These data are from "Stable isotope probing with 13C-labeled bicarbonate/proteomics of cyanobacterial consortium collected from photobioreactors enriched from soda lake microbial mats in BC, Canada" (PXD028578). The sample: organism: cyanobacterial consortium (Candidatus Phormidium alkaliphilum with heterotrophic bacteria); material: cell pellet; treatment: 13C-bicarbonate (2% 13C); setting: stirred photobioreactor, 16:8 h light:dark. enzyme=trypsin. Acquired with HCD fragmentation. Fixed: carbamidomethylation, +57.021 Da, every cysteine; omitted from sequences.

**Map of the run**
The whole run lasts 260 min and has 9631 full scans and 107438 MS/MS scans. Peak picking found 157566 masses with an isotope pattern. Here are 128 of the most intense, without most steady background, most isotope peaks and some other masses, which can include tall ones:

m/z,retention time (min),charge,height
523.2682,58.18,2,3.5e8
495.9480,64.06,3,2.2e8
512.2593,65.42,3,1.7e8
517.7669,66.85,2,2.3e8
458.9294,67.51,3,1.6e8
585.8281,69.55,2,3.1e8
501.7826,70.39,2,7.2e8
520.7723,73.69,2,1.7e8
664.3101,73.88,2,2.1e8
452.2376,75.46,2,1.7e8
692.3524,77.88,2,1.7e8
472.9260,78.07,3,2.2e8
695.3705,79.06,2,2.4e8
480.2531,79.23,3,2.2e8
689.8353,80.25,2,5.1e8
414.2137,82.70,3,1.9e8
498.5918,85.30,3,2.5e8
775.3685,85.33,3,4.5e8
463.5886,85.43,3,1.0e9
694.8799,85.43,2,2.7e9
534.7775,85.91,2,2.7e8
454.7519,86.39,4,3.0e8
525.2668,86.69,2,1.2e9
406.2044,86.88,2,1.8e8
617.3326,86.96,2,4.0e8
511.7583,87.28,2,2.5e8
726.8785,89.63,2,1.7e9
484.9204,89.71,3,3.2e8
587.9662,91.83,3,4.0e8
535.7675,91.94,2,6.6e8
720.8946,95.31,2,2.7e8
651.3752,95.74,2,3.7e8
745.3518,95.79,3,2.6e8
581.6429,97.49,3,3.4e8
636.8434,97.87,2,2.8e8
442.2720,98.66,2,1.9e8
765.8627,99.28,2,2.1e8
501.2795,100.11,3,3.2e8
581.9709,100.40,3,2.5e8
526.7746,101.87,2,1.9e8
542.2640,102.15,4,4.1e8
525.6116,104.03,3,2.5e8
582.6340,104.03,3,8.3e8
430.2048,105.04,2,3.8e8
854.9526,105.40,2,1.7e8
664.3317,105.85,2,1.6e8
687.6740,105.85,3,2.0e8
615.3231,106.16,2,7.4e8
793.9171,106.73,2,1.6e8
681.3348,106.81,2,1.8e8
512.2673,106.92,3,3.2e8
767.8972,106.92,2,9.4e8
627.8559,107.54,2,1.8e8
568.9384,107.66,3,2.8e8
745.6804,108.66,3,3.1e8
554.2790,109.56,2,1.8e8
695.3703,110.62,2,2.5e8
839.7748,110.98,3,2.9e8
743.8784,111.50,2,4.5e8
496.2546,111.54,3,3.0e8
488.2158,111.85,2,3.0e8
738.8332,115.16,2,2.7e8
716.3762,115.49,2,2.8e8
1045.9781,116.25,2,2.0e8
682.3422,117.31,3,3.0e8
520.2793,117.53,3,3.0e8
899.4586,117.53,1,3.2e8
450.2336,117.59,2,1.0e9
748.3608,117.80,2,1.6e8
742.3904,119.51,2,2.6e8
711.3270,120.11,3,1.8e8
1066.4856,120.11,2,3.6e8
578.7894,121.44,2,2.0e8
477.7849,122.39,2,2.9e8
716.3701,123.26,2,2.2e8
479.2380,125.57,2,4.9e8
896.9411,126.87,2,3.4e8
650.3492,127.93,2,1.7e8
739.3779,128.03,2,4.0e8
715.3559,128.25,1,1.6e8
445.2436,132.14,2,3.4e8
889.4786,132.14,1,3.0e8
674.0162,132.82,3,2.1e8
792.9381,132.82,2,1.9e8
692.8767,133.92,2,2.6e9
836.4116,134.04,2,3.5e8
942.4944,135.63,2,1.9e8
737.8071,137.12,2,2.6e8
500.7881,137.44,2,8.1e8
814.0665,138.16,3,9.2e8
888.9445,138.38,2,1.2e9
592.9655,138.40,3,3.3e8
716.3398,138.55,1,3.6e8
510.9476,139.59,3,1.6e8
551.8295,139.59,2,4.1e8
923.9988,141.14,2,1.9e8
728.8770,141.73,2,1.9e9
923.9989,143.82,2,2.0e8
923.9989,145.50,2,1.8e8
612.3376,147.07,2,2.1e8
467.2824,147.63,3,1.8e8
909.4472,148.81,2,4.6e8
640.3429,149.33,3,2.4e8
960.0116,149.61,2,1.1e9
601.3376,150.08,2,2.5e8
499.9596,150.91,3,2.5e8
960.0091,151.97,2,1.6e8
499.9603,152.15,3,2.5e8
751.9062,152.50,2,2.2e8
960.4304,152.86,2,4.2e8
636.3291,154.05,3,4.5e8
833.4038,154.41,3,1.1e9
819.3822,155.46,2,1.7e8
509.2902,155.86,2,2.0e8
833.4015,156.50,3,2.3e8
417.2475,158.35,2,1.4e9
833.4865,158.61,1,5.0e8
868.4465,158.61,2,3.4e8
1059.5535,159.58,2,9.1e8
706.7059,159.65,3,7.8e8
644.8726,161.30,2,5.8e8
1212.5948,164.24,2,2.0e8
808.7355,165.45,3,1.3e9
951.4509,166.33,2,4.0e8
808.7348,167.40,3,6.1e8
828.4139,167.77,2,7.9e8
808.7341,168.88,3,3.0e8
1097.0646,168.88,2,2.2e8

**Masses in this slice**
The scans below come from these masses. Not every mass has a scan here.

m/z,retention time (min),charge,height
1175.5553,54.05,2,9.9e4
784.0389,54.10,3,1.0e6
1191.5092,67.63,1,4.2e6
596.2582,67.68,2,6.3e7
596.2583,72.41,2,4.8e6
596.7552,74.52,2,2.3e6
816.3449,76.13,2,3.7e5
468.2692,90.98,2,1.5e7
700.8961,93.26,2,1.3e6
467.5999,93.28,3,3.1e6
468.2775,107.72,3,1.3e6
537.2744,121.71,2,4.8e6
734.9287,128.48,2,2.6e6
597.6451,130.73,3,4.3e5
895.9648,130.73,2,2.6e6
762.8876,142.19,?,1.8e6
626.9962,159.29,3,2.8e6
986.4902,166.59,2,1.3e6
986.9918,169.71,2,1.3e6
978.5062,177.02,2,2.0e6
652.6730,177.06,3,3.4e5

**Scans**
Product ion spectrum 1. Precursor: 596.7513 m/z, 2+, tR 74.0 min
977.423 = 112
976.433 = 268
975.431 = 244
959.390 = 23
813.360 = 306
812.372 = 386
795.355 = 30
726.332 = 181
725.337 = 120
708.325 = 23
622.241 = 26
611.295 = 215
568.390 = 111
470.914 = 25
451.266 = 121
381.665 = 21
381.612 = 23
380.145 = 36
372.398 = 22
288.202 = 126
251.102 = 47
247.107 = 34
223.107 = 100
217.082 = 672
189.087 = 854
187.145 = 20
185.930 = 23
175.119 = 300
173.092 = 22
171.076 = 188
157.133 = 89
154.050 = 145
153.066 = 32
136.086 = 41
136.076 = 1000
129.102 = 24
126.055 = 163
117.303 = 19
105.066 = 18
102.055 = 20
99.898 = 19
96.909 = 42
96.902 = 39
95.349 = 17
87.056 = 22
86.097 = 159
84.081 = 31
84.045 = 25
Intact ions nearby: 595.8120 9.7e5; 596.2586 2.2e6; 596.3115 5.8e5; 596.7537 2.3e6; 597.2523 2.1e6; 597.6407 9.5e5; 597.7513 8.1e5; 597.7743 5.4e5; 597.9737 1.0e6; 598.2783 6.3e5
Plausible peptides:
* SEYSN(deam)CYIR - likely, 75%
* SEYSNCYIR picked at isotope +1 - unlikely, 10%
Either deamidation, or the instrument picked a heavier isotope.
Fragment assignments (best match): y1 +R 175.12, y2 +I 288.20, y3 +Y 451.27, y4 +C 611.30, y5 +N(deam) 726.33, y6 +S 813.36, y7 +Y 976.43, b2 +SE 217.08, b3 +Y 380.15, y6-H2O 795.36, y7-NH3 959.39, a2 189.09, int. YS-CO 223.11, int. YS 251.10, immonium E-H2O 84.05, immonium L/I 86.10, immonium E 102.06, immonium Y 136.08

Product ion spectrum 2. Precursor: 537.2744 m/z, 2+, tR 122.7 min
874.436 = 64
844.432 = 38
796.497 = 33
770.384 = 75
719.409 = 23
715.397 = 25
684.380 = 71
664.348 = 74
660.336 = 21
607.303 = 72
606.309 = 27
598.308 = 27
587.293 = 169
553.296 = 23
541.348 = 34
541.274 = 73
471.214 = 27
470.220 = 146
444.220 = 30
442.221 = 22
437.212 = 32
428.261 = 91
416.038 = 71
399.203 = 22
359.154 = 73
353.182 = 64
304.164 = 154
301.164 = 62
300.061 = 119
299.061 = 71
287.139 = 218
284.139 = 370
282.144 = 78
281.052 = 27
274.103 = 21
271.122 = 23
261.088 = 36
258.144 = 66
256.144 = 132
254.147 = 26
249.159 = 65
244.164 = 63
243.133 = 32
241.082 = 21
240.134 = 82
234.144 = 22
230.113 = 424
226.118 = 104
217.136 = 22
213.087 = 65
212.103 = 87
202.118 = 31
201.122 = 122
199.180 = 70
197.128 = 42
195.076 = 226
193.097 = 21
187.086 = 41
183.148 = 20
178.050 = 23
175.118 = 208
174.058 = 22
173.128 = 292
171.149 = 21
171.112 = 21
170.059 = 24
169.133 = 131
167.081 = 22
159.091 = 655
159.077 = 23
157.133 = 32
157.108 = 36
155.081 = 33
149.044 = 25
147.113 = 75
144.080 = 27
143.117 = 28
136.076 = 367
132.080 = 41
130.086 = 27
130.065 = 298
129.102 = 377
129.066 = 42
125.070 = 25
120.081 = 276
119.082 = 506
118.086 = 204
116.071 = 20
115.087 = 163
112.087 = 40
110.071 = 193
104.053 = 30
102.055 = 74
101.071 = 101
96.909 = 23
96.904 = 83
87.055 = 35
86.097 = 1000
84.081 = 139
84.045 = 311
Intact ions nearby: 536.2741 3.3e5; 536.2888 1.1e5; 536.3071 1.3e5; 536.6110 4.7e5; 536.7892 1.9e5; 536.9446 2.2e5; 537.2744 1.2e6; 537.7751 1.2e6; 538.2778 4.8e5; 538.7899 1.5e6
Plausible peptides:
* TQEKPWWV - confident, 99%
Fragment assignments: y1 +V 118.09, y2 +W 304.16, y4 +PW 587.29, y5 +K 715.40, y6 +E 844.43, b2 +TQ 230.11, b3 +E 359.15, b6 +KPW 770.38, b2-H2O 212.10, b2-NH3 213.09, b4-NH3 470.22, b5-NH3(2+) 284.14, a2 202.12, int. EKPW 541.27, int. KPWW 598.31, immonium E-H2O 84.05, immonium K-NH3 84.08, immonium Q 101.07, immonium E 102.06, immonium W 159.09

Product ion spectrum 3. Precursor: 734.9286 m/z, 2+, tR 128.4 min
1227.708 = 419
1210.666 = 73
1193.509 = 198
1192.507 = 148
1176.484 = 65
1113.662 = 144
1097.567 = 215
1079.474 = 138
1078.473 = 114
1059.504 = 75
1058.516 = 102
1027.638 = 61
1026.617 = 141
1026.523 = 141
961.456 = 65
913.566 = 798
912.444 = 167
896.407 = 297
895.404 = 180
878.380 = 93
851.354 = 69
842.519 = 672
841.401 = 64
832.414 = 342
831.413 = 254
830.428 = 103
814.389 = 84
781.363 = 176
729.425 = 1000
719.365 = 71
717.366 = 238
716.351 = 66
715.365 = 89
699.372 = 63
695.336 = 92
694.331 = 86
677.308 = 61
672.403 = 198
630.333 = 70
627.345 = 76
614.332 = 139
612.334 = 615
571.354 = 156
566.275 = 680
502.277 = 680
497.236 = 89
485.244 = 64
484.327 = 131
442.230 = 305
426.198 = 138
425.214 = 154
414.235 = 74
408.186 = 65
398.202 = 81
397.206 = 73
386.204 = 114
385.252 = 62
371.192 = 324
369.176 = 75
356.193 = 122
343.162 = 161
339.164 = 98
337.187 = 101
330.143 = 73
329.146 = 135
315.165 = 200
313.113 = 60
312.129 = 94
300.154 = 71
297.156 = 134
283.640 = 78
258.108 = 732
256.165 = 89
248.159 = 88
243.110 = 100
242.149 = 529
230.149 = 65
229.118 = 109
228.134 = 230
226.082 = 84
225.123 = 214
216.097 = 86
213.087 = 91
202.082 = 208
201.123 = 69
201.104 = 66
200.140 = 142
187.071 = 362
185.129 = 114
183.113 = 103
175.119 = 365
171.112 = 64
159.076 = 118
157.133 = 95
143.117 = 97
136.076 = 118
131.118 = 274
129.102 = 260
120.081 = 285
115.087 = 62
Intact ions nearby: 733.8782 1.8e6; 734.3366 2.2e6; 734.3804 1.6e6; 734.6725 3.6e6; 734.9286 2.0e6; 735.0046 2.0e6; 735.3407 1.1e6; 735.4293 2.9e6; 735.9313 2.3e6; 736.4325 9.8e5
Plausible peptides:
* LQNSLALGTSPIVR - confident, 99%
Fragment assignments: y1 +R 175.12, y4 +PIV 484.33, y5 +S 571.35, y6 +T 672.40, y7 +G 729.43, y8 +L 842.52, y10 +LA 1026.62, y11 +S 1113.66, y12 +N 1227.71, b2 +LQ 242.15, b3 +N 356.19, b6 +SLA 627.35, y12-NH3 1210.67, b2-NH3 225.12, b3-NH3 339.16, b4-H2O 425.21, b4-NH3 426.20, int. NSL-H2O 297.16, int. QNS-H2O 312.13, int. NSL 315.17, int. QNS 330.14, int. NSLA 386.20
Looks chimeric with: GGLDFTKDDENINSQPFM(ox)R, charge 3, m/z 734.00; its peaks: b3 228.13, b4 343.16, y4 566.28, y5 694.33, y6 781.36, y7 895.40, b10 1078.47, b11 1192.51

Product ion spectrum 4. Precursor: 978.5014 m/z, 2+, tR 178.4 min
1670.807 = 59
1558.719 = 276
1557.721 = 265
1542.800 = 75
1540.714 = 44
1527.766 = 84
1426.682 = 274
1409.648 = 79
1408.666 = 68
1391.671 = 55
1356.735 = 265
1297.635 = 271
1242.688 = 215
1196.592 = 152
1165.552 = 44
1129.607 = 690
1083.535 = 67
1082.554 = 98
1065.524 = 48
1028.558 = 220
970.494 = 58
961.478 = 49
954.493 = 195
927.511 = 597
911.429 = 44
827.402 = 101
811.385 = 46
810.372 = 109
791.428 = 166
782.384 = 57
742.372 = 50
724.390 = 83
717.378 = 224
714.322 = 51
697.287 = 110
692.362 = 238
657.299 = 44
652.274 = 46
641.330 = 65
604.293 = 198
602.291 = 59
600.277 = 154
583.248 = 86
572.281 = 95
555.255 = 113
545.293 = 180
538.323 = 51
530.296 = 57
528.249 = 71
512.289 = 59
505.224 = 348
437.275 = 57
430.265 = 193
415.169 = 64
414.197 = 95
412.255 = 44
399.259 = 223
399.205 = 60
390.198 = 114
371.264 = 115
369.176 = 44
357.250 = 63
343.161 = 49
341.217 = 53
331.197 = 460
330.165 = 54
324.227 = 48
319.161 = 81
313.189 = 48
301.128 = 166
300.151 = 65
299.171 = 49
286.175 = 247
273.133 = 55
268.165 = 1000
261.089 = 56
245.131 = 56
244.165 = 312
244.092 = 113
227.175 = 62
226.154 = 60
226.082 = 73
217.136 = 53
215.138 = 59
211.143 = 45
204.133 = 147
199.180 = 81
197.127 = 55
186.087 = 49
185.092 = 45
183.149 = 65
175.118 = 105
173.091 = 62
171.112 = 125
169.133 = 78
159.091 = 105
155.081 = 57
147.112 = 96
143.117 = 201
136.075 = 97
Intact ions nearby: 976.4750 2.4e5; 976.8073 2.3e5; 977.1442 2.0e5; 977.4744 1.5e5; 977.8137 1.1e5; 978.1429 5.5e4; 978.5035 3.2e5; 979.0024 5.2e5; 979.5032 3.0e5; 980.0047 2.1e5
Plausible peptides:
* ATLLMETNQYVFDVSPK - probable, 90%
Fragment assignments: y1 +K 147.11, y2 +P 244.17, y3 +S 331.20, y4 +V 430.27, y5 +D 545.29, y6 +F 692.36, y7 +V 791.43, y8 +Y 954.49, y9 +Q 1082.55, y10 +N 1196.59, y11 +T 1297.64, y12 +E 1426.68, y13 +M 1557.72, y14 +L 1670.81, b2 +AT 173.09, b3 +L 286.18, b4 +L 399.26, b5 +M 530.30, b10 1165.55, y2-H2O 226.15, y3-H2O 313.19, y4-H2O 412.26, y9-NH3 1065.52, y12-H2O 1408.67, y12-NH3 1409.65, b2-H2O 155.08, b3-H2O 268.17, b5-H2O 512.29, b6-H2O 641.33, b7-H2O 742.37, a4 371.26, int. SP 185.09, int. TL-H2O 197.13, int. LL-CO 199.18, int. TL 215.14, int. LM-CO 217.14, int. LL 227.18, int. LM 245.13, int. ME 261.09, immonium Y 136.08, y13 isotope 1558.72

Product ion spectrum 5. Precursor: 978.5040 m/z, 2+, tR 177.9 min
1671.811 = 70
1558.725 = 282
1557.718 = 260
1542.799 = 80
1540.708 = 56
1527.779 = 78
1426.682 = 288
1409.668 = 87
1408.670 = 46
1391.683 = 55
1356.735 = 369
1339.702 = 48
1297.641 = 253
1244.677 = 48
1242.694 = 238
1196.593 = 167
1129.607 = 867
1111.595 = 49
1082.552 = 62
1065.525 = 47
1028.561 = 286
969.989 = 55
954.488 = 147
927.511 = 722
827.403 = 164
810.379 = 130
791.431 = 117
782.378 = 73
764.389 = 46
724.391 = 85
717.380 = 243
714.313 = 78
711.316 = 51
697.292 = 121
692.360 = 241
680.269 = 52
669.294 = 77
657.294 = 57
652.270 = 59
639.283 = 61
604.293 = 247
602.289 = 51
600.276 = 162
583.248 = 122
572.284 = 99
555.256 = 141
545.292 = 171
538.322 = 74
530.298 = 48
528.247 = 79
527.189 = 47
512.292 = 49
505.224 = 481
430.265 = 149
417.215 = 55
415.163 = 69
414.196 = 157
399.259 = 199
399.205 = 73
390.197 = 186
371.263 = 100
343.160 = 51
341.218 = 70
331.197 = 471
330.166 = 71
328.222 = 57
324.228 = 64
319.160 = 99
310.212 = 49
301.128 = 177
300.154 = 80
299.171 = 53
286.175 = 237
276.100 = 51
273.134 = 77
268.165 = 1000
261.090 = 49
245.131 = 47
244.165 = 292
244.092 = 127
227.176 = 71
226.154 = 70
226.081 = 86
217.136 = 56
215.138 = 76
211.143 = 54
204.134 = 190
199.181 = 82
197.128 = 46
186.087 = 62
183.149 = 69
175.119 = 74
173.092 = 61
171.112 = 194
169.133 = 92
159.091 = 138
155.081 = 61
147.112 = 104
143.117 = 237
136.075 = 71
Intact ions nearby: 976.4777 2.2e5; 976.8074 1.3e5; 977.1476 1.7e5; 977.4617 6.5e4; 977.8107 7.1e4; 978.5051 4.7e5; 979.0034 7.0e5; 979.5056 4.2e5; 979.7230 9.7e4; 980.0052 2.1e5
Same precursor as scan 4. Recurring here: scan 4's y6, y7, y8, y9, y10, y11, y12 and y13.
Plausible peptides:
* ATLLMETNQYVFDVSPK - probable, 90%
Fragment assignments: y1 +K 147.11, y2 +P 244.17, y3 +S 331.20, y4 +V 430.27, y5 +D 545.29, y6 +F 692.36, y7 +V 791.43, y8 +Y 954.49, y9 +Q 1082.55, y10 +N 1196.59, y11 +T 1297.64, y12 +E 1426.68, y13 +M 1557.72, b2 +AT 173.09, b3 +L 286.18, b4 +L 399.26, b5 +M 530.30, y2-H2O 226.15, y9-NH3 1065.53, y12-H2O 1408.67, y13-NH3 1540.71, b2-H2O 155.08, b3-H2O 268.17, b5-H2O 512.29, a4 371.26, int. TLL-H2O 310.21, int. TLL 328.22, immonium Y 136.08, y13 isotope 1558.73

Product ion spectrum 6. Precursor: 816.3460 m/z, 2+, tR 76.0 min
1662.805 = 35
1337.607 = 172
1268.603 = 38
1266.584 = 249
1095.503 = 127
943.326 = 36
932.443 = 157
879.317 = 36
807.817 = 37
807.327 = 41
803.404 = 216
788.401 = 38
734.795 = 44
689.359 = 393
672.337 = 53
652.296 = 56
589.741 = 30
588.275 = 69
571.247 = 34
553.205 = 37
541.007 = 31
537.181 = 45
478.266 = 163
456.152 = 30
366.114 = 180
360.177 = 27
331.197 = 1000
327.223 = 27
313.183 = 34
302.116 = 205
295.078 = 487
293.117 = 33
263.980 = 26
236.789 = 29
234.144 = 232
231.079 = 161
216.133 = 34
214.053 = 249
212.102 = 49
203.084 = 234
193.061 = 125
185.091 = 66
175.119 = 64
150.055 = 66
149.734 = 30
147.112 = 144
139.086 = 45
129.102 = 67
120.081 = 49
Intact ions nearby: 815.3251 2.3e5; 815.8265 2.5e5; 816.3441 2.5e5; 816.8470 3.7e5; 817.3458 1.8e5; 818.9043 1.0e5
Plausible peptides:
* M(ox)M(ox)AGNYENPNFPSK - confident, 99%
Fragment assignments: y1 +K 147.11, y2 +S 234.14, y3 +P 331.20, y4 +F 478.27, y6 +PN 689.36, y7 +N 803.40, y8 +E 932.44, y9 +Y 1095.50, y11 +GN 1266.58, y12 +A 1337.61, b2 +M(ox)M(ox) 295.08, b3 +A 366.11, b5 +GN 537.18, b8 +YEN 943.33, y1-H2O 129.10, y2-H2O 216.13, y3-H2O 313.18, y6-NH3 672.34, b2-CH4SO 231.08, b3-CH4SO 302.12, int. PS 185.09, int. NP 212.10, immonium F 120.08

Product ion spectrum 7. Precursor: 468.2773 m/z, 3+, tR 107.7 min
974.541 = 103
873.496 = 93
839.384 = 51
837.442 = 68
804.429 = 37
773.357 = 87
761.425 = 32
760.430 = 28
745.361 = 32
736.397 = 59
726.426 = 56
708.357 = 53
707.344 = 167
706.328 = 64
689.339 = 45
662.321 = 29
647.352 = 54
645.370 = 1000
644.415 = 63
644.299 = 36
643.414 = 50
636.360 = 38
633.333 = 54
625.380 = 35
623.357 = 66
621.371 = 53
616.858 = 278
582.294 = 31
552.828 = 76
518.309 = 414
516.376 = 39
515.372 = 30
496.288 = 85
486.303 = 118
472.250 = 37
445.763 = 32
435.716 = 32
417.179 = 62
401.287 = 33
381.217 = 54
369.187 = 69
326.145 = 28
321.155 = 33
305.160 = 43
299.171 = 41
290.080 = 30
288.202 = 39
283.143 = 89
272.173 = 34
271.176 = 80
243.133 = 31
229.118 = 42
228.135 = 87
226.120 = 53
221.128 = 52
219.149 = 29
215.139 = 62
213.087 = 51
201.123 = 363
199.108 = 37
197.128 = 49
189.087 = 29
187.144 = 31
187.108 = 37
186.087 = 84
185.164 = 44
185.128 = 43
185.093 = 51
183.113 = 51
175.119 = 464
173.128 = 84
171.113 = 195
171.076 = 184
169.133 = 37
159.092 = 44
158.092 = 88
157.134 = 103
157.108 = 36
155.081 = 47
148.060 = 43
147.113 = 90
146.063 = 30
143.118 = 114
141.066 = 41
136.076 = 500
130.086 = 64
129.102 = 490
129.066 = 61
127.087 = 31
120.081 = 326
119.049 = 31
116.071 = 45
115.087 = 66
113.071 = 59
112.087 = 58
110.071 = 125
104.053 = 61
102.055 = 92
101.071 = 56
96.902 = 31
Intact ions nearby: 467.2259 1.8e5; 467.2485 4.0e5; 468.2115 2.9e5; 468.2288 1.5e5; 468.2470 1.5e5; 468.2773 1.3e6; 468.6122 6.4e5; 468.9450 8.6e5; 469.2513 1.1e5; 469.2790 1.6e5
Plausible peptides:
* IGGALTFTRPLTR - confident, 98%
Fragment assignments: y1 +R 175.12, y4 +PLT 486.30, y7(2+) +FTR 445.76, y8(2+) +T 496.29, y9(2+) +L 552.83, y11(2+) +GA 616.86, y12(2+) +G 645.37, b2 +IG 171.11, b3 +G 228.14, b4 +A 299.17, b8 761.43, y1-H2O 157.11, y1-NH3 158.09, y5-NH3 625.38, y6-NH3 726.43, y7-NH3 873.50, y8-NH3 974.54, y12-H2O(2+) 636.36, a2 143.12, a4 271.18, int. GGA 186.09, immonium R-NH3 112.09, immonium F 120.08

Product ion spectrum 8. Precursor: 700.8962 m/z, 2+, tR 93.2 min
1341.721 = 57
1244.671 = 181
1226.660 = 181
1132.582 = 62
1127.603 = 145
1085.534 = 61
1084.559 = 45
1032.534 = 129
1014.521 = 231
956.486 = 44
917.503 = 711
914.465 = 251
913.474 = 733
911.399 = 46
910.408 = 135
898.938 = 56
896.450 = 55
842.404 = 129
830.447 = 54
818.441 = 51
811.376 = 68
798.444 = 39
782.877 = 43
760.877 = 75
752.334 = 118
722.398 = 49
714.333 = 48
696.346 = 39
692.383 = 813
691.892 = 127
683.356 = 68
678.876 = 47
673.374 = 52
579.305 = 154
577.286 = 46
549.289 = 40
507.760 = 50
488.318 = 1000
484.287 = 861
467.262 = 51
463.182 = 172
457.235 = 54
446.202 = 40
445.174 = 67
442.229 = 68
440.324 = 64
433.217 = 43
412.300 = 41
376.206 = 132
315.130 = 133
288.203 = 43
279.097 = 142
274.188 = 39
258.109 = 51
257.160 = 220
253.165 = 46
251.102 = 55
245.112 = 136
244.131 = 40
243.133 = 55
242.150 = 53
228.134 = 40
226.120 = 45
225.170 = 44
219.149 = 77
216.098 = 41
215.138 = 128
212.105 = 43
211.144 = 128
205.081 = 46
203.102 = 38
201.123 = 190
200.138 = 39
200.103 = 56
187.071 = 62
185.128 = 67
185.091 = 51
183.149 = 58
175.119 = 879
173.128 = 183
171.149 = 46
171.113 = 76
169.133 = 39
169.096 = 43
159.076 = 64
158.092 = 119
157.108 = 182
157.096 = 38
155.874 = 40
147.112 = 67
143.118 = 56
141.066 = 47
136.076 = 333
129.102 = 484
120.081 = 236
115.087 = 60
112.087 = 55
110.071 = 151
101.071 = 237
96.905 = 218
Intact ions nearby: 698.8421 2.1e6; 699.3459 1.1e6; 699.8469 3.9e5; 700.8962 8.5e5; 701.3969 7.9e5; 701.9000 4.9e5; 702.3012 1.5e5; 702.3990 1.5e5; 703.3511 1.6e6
Plausible peptides:
* RLVDVSQDTIVR - confident, 99%
Fragment assignments: y1 +R 175.12, y2 +V 274.19, y4 +TI 488.32, y7 +SQD 818.44, y8 +V 917.50, y9 +D 1032.53, y11 +LV 1244.67, b4 484.29, b7 +VSQ 798.44, b8 +D 913.47, b8(2+) 457.24, b9 +T 1014.52, b9(2+) 507.76, b10 +I 1127.60, b11 +V 1226.66, y1-H2O 157.11, y1-NH3 158.09, y2-NH3 257.16, b2-NH3 253.17, b4-NH3 467.26, b8-NH3 896.45, precursor-H2O(2+) 691.89, precursor-NH3(2+) 692.38, int. TI 215.14, int. SQ 216.10, immonium Q 101.07, immonium R-NH3 112.09

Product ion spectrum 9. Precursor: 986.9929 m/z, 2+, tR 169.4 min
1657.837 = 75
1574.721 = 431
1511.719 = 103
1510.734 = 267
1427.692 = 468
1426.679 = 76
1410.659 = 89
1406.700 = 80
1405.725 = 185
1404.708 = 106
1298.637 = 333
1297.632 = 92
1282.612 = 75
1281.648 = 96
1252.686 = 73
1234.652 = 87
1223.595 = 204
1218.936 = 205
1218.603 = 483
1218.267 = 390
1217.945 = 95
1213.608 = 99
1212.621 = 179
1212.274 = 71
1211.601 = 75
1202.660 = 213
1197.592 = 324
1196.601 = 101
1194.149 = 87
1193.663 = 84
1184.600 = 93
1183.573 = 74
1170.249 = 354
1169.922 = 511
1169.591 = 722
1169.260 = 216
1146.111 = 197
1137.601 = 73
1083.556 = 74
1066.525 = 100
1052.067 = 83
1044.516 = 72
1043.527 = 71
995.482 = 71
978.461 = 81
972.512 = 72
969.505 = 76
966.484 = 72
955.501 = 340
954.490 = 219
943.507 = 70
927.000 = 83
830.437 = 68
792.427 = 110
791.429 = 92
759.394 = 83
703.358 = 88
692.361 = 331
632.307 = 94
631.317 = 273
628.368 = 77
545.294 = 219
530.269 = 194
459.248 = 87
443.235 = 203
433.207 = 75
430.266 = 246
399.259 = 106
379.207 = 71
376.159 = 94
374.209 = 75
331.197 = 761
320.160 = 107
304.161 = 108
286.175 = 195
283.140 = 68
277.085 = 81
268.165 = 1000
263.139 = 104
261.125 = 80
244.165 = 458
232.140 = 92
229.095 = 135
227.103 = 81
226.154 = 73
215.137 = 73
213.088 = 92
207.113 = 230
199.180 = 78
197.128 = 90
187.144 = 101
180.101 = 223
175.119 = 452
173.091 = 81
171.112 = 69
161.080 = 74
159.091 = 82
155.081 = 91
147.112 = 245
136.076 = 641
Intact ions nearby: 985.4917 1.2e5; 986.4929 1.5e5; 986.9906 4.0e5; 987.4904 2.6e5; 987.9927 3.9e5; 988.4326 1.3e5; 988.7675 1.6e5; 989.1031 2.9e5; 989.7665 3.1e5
Plausible peptides:
* ATLLM(ox)ETNQYVFDVSPK picked at isotope +1 - confident, 98%
Fragment assignments: y1 +K 147.11, y2 +P 244.17, y3 +S 331.20, y4 +V 430.27, y5 +D 545.29, y6 +F 692.36, y7 +V 791.43, y8 +Y 954.49, y10 +NQ 1196.60, y11 +T 1297.63, y12 +E 1426.68, b2 +AT 173.09, b3 +L 286.18, b4 +L 399.26, b12 1427.69, y2-H2O 226.15, b2-H2O 155.08, b3-H2O 268.17, b12-NH3 1410.66, int. LLM(ox) 374.21, immonium Y 136.08, y7 isotope 792.43, y8 isotope 955.50, y11 isotope 1298.64

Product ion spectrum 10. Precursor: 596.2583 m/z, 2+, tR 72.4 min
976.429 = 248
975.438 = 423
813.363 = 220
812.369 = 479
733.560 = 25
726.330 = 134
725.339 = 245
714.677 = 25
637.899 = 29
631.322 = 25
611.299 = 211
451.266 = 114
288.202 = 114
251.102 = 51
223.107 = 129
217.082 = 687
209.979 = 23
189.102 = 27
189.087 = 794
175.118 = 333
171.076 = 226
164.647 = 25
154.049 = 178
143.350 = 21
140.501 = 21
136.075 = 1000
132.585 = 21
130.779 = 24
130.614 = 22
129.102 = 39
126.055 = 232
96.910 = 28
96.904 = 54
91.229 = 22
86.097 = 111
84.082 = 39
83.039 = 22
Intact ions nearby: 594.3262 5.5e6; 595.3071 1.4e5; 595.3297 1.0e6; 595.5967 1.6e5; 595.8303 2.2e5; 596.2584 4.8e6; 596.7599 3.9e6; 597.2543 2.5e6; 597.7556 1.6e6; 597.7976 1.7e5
Plausible peptides:
* SEYSNCYIR - confident, 99%
Fragment assignments: y1 +R 175.12, y2 +I 288.20, y3 +Y 451.27, y4 +C 611.30, y5 +N 725.34, y6 +S 812.37, y7 +Y 975.44, b2 +SE 217.08, a2 189.09, int. YS-CO 223.11, int. YS 251.10, immonium L/I 86.10, immonium Y 136.08

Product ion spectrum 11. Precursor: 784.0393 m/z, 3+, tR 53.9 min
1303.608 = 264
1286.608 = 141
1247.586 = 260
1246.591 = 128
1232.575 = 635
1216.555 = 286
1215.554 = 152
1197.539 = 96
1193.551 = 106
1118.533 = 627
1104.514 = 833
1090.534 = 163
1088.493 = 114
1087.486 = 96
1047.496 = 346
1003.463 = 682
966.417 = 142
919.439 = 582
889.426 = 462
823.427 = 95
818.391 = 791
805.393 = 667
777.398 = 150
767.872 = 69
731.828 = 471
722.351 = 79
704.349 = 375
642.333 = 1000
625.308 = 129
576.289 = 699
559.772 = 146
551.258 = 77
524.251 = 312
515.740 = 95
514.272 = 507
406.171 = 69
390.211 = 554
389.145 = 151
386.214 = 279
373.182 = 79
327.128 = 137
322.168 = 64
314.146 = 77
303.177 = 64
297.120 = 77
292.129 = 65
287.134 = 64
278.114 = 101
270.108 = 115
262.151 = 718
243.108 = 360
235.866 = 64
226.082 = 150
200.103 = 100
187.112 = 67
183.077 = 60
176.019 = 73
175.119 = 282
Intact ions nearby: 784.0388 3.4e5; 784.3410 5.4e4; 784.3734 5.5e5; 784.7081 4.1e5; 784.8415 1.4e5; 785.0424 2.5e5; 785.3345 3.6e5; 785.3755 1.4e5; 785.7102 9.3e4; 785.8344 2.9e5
Plausible peptides:
* RTQQQYNQAQTNANQWQSR - confident, 99%
Fragment assignments: y1 +R 175.12, y2 +S 262.15, y3 +Q 390.21, y4 +W 576.29, y5 +Q 704.35, y6 +N 818.39, y7 +A 889.43, y8 +N 1003.46, y9 +T 1104.51, y10 +Q 1232.58, y11 +A 1303.61, b3 +RTQ 386.21, b4 +Q 514.27, b5 +Q 642.33, b6 +Y 805.39, b7 +N 919.44, b8 +Q 1047.50, b8(2+) 524.25, b9 +A 1118.53, b9(2+) 559.77, b10 +Q 1246.59, b18(2+) 1088.49, y3-NH3 373.18, y9-NH3 1087.49, y10-NH3 1215.55, b5-NH3 625.31, b8-NH3(2+) 515.74, b9-NH3(2+) 551.26, a6 777.40, a9 1090.53, int. QA 200.10, int. NQ 243.11, int. YN 278.11, int. TNA 287.13, int. QY 292.13, int. NQA 314.15, int. QYN 406.17

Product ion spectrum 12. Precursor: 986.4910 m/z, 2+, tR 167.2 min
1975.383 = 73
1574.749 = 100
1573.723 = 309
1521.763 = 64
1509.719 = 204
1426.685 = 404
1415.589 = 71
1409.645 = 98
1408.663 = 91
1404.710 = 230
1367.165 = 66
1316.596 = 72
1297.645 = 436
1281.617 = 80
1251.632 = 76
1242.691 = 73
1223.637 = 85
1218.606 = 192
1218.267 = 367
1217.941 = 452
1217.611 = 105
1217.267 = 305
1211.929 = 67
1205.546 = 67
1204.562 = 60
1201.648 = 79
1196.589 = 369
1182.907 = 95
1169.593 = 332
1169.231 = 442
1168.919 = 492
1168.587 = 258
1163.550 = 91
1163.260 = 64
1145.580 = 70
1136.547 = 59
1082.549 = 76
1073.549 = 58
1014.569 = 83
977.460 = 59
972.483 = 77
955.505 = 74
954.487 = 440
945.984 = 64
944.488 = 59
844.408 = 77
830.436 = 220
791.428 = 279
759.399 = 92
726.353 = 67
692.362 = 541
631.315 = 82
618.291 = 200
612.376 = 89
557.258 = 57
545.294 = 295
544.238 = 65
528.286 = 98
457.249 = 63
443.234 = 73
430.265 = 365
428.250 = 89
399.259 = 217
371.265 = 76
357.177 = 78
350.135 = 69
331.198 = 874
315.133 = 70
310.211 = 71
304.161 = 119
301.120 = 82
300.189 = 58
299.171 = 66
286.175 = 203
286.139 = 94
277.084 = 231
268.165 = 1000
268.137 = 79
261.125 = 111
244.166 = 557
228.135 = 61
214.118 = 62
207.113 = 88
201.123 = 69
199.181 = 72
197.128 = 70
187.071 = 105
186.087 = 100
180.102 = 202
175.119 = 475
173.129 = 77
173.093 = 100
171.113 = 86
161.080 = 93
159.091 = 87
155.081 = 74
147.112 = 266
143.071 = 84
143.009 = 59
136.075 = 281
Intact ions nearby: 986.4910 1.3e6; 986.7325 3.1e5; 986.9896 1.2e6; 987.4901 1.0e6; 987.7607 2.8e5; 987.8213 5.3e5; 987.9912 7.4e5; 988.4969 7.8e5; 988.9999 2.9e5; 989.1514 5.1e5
Against scan 5, the neutral mass is about 15.97 Da heavier. Recurring here: scan 5's y5, y6, y7, y8, y9, y10, y11 and y12. Shifted by that mass: scan 5's y13 to 1573.72.
Plausible peptides:
* ATLLM(ox)ETNQYVFDVSPK - confident, 99%
Fragment assignments: y1 +K 147.11, y2 +P 244.17, y3 +S 331.20, y4 +V 430.27, y5 +D 545.29, y6 +F 692.36, y7 +V 791.43, y8 +Y 954.49, y9 +Q 1082.55, y10 +N 1196.59, y11 +T 1297.65, y12 +E 1426.69, y13 +M(ox) 1573.72, b2 +AT 173.09, b3 +L 286.18, b4 +L 399.26, y12-H2O 1408.66, y12-NH3 1409.65, y13-CH4SO 1509.72, b2-H2O 155.08, b3-H2O 268.17, b5-H2O 528.29, b10-H2O 1163.55, a4 371.27, int. LM(ox) 261.13, int. M(ox)E 277.08, immonium Y 136.08

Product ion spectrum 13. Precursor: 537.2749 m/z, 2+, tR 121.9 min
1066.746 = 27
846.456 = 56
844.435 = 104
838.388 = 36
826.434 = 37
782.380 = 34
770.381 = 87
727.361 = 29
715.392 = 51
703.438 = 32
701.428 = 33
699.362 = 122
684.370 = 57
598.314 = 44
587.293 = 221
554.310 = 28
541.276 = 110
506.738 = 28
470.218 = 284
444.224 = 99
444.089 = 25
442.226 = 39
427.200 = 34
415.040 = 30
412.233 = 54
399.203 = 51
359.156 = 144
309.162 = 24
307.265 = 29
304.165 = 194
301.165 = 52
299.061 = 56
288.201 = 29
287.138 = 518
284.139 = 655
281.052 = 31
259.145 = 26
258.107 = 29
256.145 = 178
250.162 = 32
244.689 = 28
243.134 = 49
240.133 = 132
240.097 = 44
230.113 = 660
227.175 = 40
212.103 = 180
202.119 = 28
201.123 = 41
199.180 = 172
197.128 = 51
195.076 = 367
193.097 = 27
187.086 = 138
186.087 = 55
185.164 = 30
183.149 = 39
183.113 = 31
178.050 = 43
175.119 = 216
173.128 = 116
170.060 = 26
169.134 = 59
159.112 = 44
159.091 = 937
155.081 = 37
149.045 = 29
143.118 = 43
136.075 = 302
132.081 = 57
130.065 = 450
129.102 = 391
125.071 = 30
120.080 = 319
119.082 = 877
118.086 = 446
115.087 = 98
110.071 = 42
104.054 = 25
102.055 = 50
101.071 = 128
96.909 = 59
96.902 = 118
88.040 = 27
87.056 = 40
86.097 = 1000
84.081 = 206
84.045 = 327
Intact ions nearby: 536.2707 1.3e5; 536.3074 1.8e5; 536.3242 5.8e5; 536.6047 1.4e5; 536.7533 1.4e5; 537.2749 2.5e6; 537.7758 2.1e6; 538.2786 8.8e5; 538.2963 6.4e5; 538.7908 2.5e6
Same precursor as scan 2. Shared peaks include that scan's b2, b3, b6, y1, y2, y4, y5 and y6.
Plausible peptides:
* TQEKPWWV - confident, 99%
Fragment assignments: y1 +V 118.09, y2 +W 304.17, y4 +PW 587.29, y5 +K 715.39, y6 +E 844.44, b2 +TQ 230.11, b3 +E 359.16, b6 +KPW 770.38, b2-H2O 212.10, b5-NH3(2+) 284.14, a2 202.12, int. KPW 412.23, int. PWW 470.22, int. EKPW 541.28, int. KPWW 598.31, immonium E-H2O 84.05, immonium K-NH3 84.08, immonium Q 101.07, immonium E 102.06, immonium W 159.09

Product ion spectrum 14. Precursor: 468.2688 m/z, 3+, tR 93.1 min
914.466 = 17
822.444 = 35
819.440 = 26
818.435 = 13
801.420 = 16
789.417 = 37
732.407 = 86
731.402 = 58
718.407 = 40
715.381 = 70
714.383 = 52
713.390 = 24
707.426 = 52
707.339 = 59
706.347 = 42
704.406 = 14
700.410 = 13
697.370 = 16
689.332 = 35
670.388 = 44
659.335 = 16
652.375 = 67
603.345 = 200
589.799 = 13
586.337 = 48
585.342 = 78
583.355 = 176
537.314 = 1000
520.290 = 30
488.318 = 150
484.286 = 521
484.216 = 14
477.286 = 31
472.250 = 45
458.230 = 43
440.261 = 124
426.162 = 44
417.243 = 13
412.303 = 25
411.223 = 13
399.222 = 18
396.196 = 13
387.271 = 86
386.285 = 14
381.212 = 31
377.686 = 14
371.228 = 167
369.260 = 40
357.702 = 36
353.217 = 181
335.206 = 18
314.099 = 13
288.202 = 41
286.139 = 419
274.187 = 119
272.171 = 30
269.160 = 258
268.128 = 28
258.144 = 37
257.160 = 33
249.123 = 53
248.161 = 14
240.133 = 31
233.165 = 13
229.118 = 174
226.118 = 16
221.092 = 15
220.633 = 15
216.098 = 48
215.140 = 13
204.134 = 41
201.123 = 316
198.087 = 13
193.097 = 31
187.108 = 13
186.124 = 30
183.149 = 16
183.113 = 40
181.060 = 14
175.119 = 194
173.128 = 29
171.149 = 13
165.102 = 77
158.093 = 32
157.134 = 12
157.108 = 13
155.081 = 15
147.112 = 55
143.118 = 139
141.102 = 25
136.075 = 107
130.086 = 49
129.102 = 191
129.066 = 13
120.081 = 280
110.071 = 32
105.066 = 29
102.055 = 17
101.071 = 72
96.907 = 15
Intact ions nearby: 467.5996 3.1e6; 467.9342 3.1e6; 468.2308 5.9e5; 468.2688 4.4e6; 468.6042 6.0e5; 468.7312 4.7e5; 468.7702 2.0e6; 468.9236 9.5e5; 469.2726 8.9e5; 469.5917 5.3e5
Plausible peptides:
* RLVDVSQDTIVR picked at isotope +2 - confident, 99%
Fragment assignments: y1 +R 175.12, y2 +V 274.19, y3 +I 387.27, y4 +T 488.32, y5 +D 603.35, y6 +Q 731.40, y7 +S 818.44, b3 +RLV 369.26, b4 +D 484.29, b5 +V 583.36, b6 +S 670.39, y1-H2O 157.11, y1-NH3 158.09, y2-NH3 257.16, y6-H2O 713.39, y6-NH3 714.38, b6-H2O 652.38, immonium Q 101.07, y6-NH3 isotope 715.38, y6 isotope 732.41, y7 isotope 819.44

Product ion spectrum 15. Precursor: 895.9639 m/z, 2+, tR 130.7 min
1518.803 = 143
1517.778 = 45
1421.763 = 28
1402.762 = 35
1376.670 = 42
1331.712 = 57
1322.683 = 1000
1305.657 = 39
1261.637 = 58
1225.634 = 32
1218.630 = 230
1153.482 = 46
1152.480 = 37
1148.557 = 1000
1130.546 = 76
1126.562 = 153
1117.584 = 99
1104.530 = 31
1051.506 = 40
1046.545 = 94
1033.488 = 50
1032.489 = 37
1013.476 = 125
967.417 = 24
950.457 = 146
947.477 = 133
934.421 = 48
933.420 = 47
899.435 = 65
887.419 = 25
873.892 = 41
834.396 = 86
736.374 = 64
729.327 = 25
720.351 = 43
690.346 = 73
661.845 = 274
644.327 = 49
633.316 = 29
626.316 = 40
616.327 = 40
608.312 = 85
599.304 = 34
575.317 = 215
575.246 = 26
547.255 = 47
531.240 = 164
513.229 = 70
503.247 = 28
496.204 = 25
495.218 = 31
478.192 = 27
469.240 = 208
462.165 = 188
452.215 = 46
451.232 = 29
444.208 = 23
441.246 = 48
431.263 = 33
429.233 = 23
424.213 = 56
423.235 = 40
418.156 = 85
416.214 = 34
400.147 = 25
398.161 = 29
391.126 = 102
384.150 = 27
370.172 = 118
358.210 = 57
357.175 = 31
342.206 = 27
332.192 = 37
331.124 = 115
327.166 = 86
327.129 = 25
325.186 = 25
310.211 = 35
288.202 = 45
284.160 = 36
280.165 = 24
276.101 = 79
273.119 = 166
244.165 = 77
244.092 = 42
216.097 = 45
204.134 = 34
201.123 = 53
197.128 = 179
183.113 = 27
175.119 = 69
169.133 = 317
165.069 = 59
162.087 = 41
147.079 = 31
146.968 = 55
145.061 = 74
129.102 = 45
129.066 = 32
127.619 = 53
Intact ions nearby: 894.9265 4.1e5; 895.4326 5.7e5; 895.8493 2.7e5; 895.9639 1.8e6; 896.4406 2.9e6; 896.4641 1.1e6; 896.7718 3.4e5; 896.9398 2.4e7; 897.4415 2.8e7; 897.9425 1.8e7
Plausible peptides:
* SGQPVPVLNYQGQTFR - confident, 99%
Fragment assignments: y1 +R 175.12, y3 +TF 423.24, y5 +GQ 608.31, y6 +Q 736.37, y7 +Y 899.44, y8 +N 1013.48, y9 +L 1126.56, y10 +V 1225.63, y11 +P 1322.68, y11(2+) 661.85, y12 +V 1421.76, y13 +P 1518.80, b2 +SG 145.06, b3 +Q 273.12, b4 +P 370.17, b5 +V 469.24, y11-NH3 1305.66, b5-H2O 451.23, b5-NH3 452.22, a5 441.25, int. PVL 310.21, int. QPV 325.19
Looks chimeric with: M(ox)QDAITAVINSSDVQGK, charge 2, m/z 896.94; its peaks: y2 204.13, b2 276.10, y3 332.19, b3 391.13, y4 431.26, b4 462.17, b5 575.25, y6 633.32, y7 720.35, y8 834.40, y9 947.48, y10 1046.55, y11 1117.58, y12 1218.63, y13 1331.71, y15 1517.78

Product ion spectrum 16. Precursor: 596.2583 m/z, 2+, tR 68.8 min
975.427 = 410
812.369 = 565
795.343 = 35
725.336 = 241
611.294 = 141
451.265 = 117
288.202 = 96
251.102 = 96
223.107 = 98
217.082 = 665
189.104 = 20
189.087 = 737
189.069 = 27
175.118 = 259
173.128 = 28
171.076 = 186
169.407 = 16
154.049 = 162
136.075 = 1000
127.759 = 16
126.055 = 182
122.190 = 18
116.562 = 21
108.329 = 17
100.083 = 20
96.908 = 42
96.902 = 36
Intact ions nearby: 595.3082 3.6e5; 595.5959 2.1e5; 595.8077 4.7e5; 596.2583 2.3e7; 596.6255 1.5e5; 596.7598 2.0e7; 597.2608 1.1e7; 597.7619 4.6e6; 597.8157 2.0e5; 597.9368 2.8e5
The same precursor as scan 10, but 4 min earlier. Recurring here: that scan's b2, y1, y2, y3, y4, y5, y6 and y7.
Plausible peptides:
* SEYSNCYIR - confident, 99%
Fragment assignments: y1 +R 175.12, y2 +I 288.20, y3 +Y 451.27, y4 +C 611.29, y5 +N 725.34, y6 +S 812.37, y7 +Y 975.43, b2 +SE 217.08, y6-NH3 795.34, a2 189.09, int. YS-CO 223.11, int. YS 251.10, immonium Y 136.08

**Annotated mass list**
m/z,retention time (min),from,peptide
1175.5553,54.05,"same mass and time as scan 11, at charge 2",RTQQQYNQAQTNANQWQSR
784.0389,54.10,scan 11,RTQQQYNQAQTNANQWQSR
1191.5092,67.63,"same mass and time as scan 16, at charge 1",SEYSNCYIR
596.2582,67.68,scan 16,SEYSNCYIR
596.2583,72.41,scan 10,SEYSNCYIR
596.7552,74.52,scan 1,SEYSN(deam)CYIR (uncertain)
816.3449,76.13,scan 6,M(ox)M(ox)AGNYENPNFPSK
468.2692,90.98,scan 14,RLVDVSQDTIVR picked at isotope +2
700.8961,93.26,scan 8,RLVDVSQDTIVR
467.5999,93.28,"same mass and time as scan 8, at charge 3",RLVDVSQDTIVR
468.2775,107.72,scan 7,IGGALTFTRPLTR
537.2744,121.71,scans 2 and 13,TQEKPWWV
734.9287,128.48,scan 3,LQNSLALGTSPIVR
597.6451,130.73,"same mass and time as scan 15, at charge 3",SGQPVPVLNYQGQTFR
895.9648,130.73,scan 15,SGQPVPVLNYQGQTFR
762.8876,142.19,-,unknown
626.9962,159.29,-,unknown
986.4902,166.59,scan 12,ATLLM(ox)ETNQYVFDVSPK
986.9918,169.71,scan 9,ATLLM(ox)ETNQYVFDVSPK picked at isotope +1
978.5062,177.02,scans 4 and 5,ATLLMETNQYVFDVSPK
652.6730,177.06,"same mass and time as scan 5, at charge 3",ATLLMETNQYVFDVSPK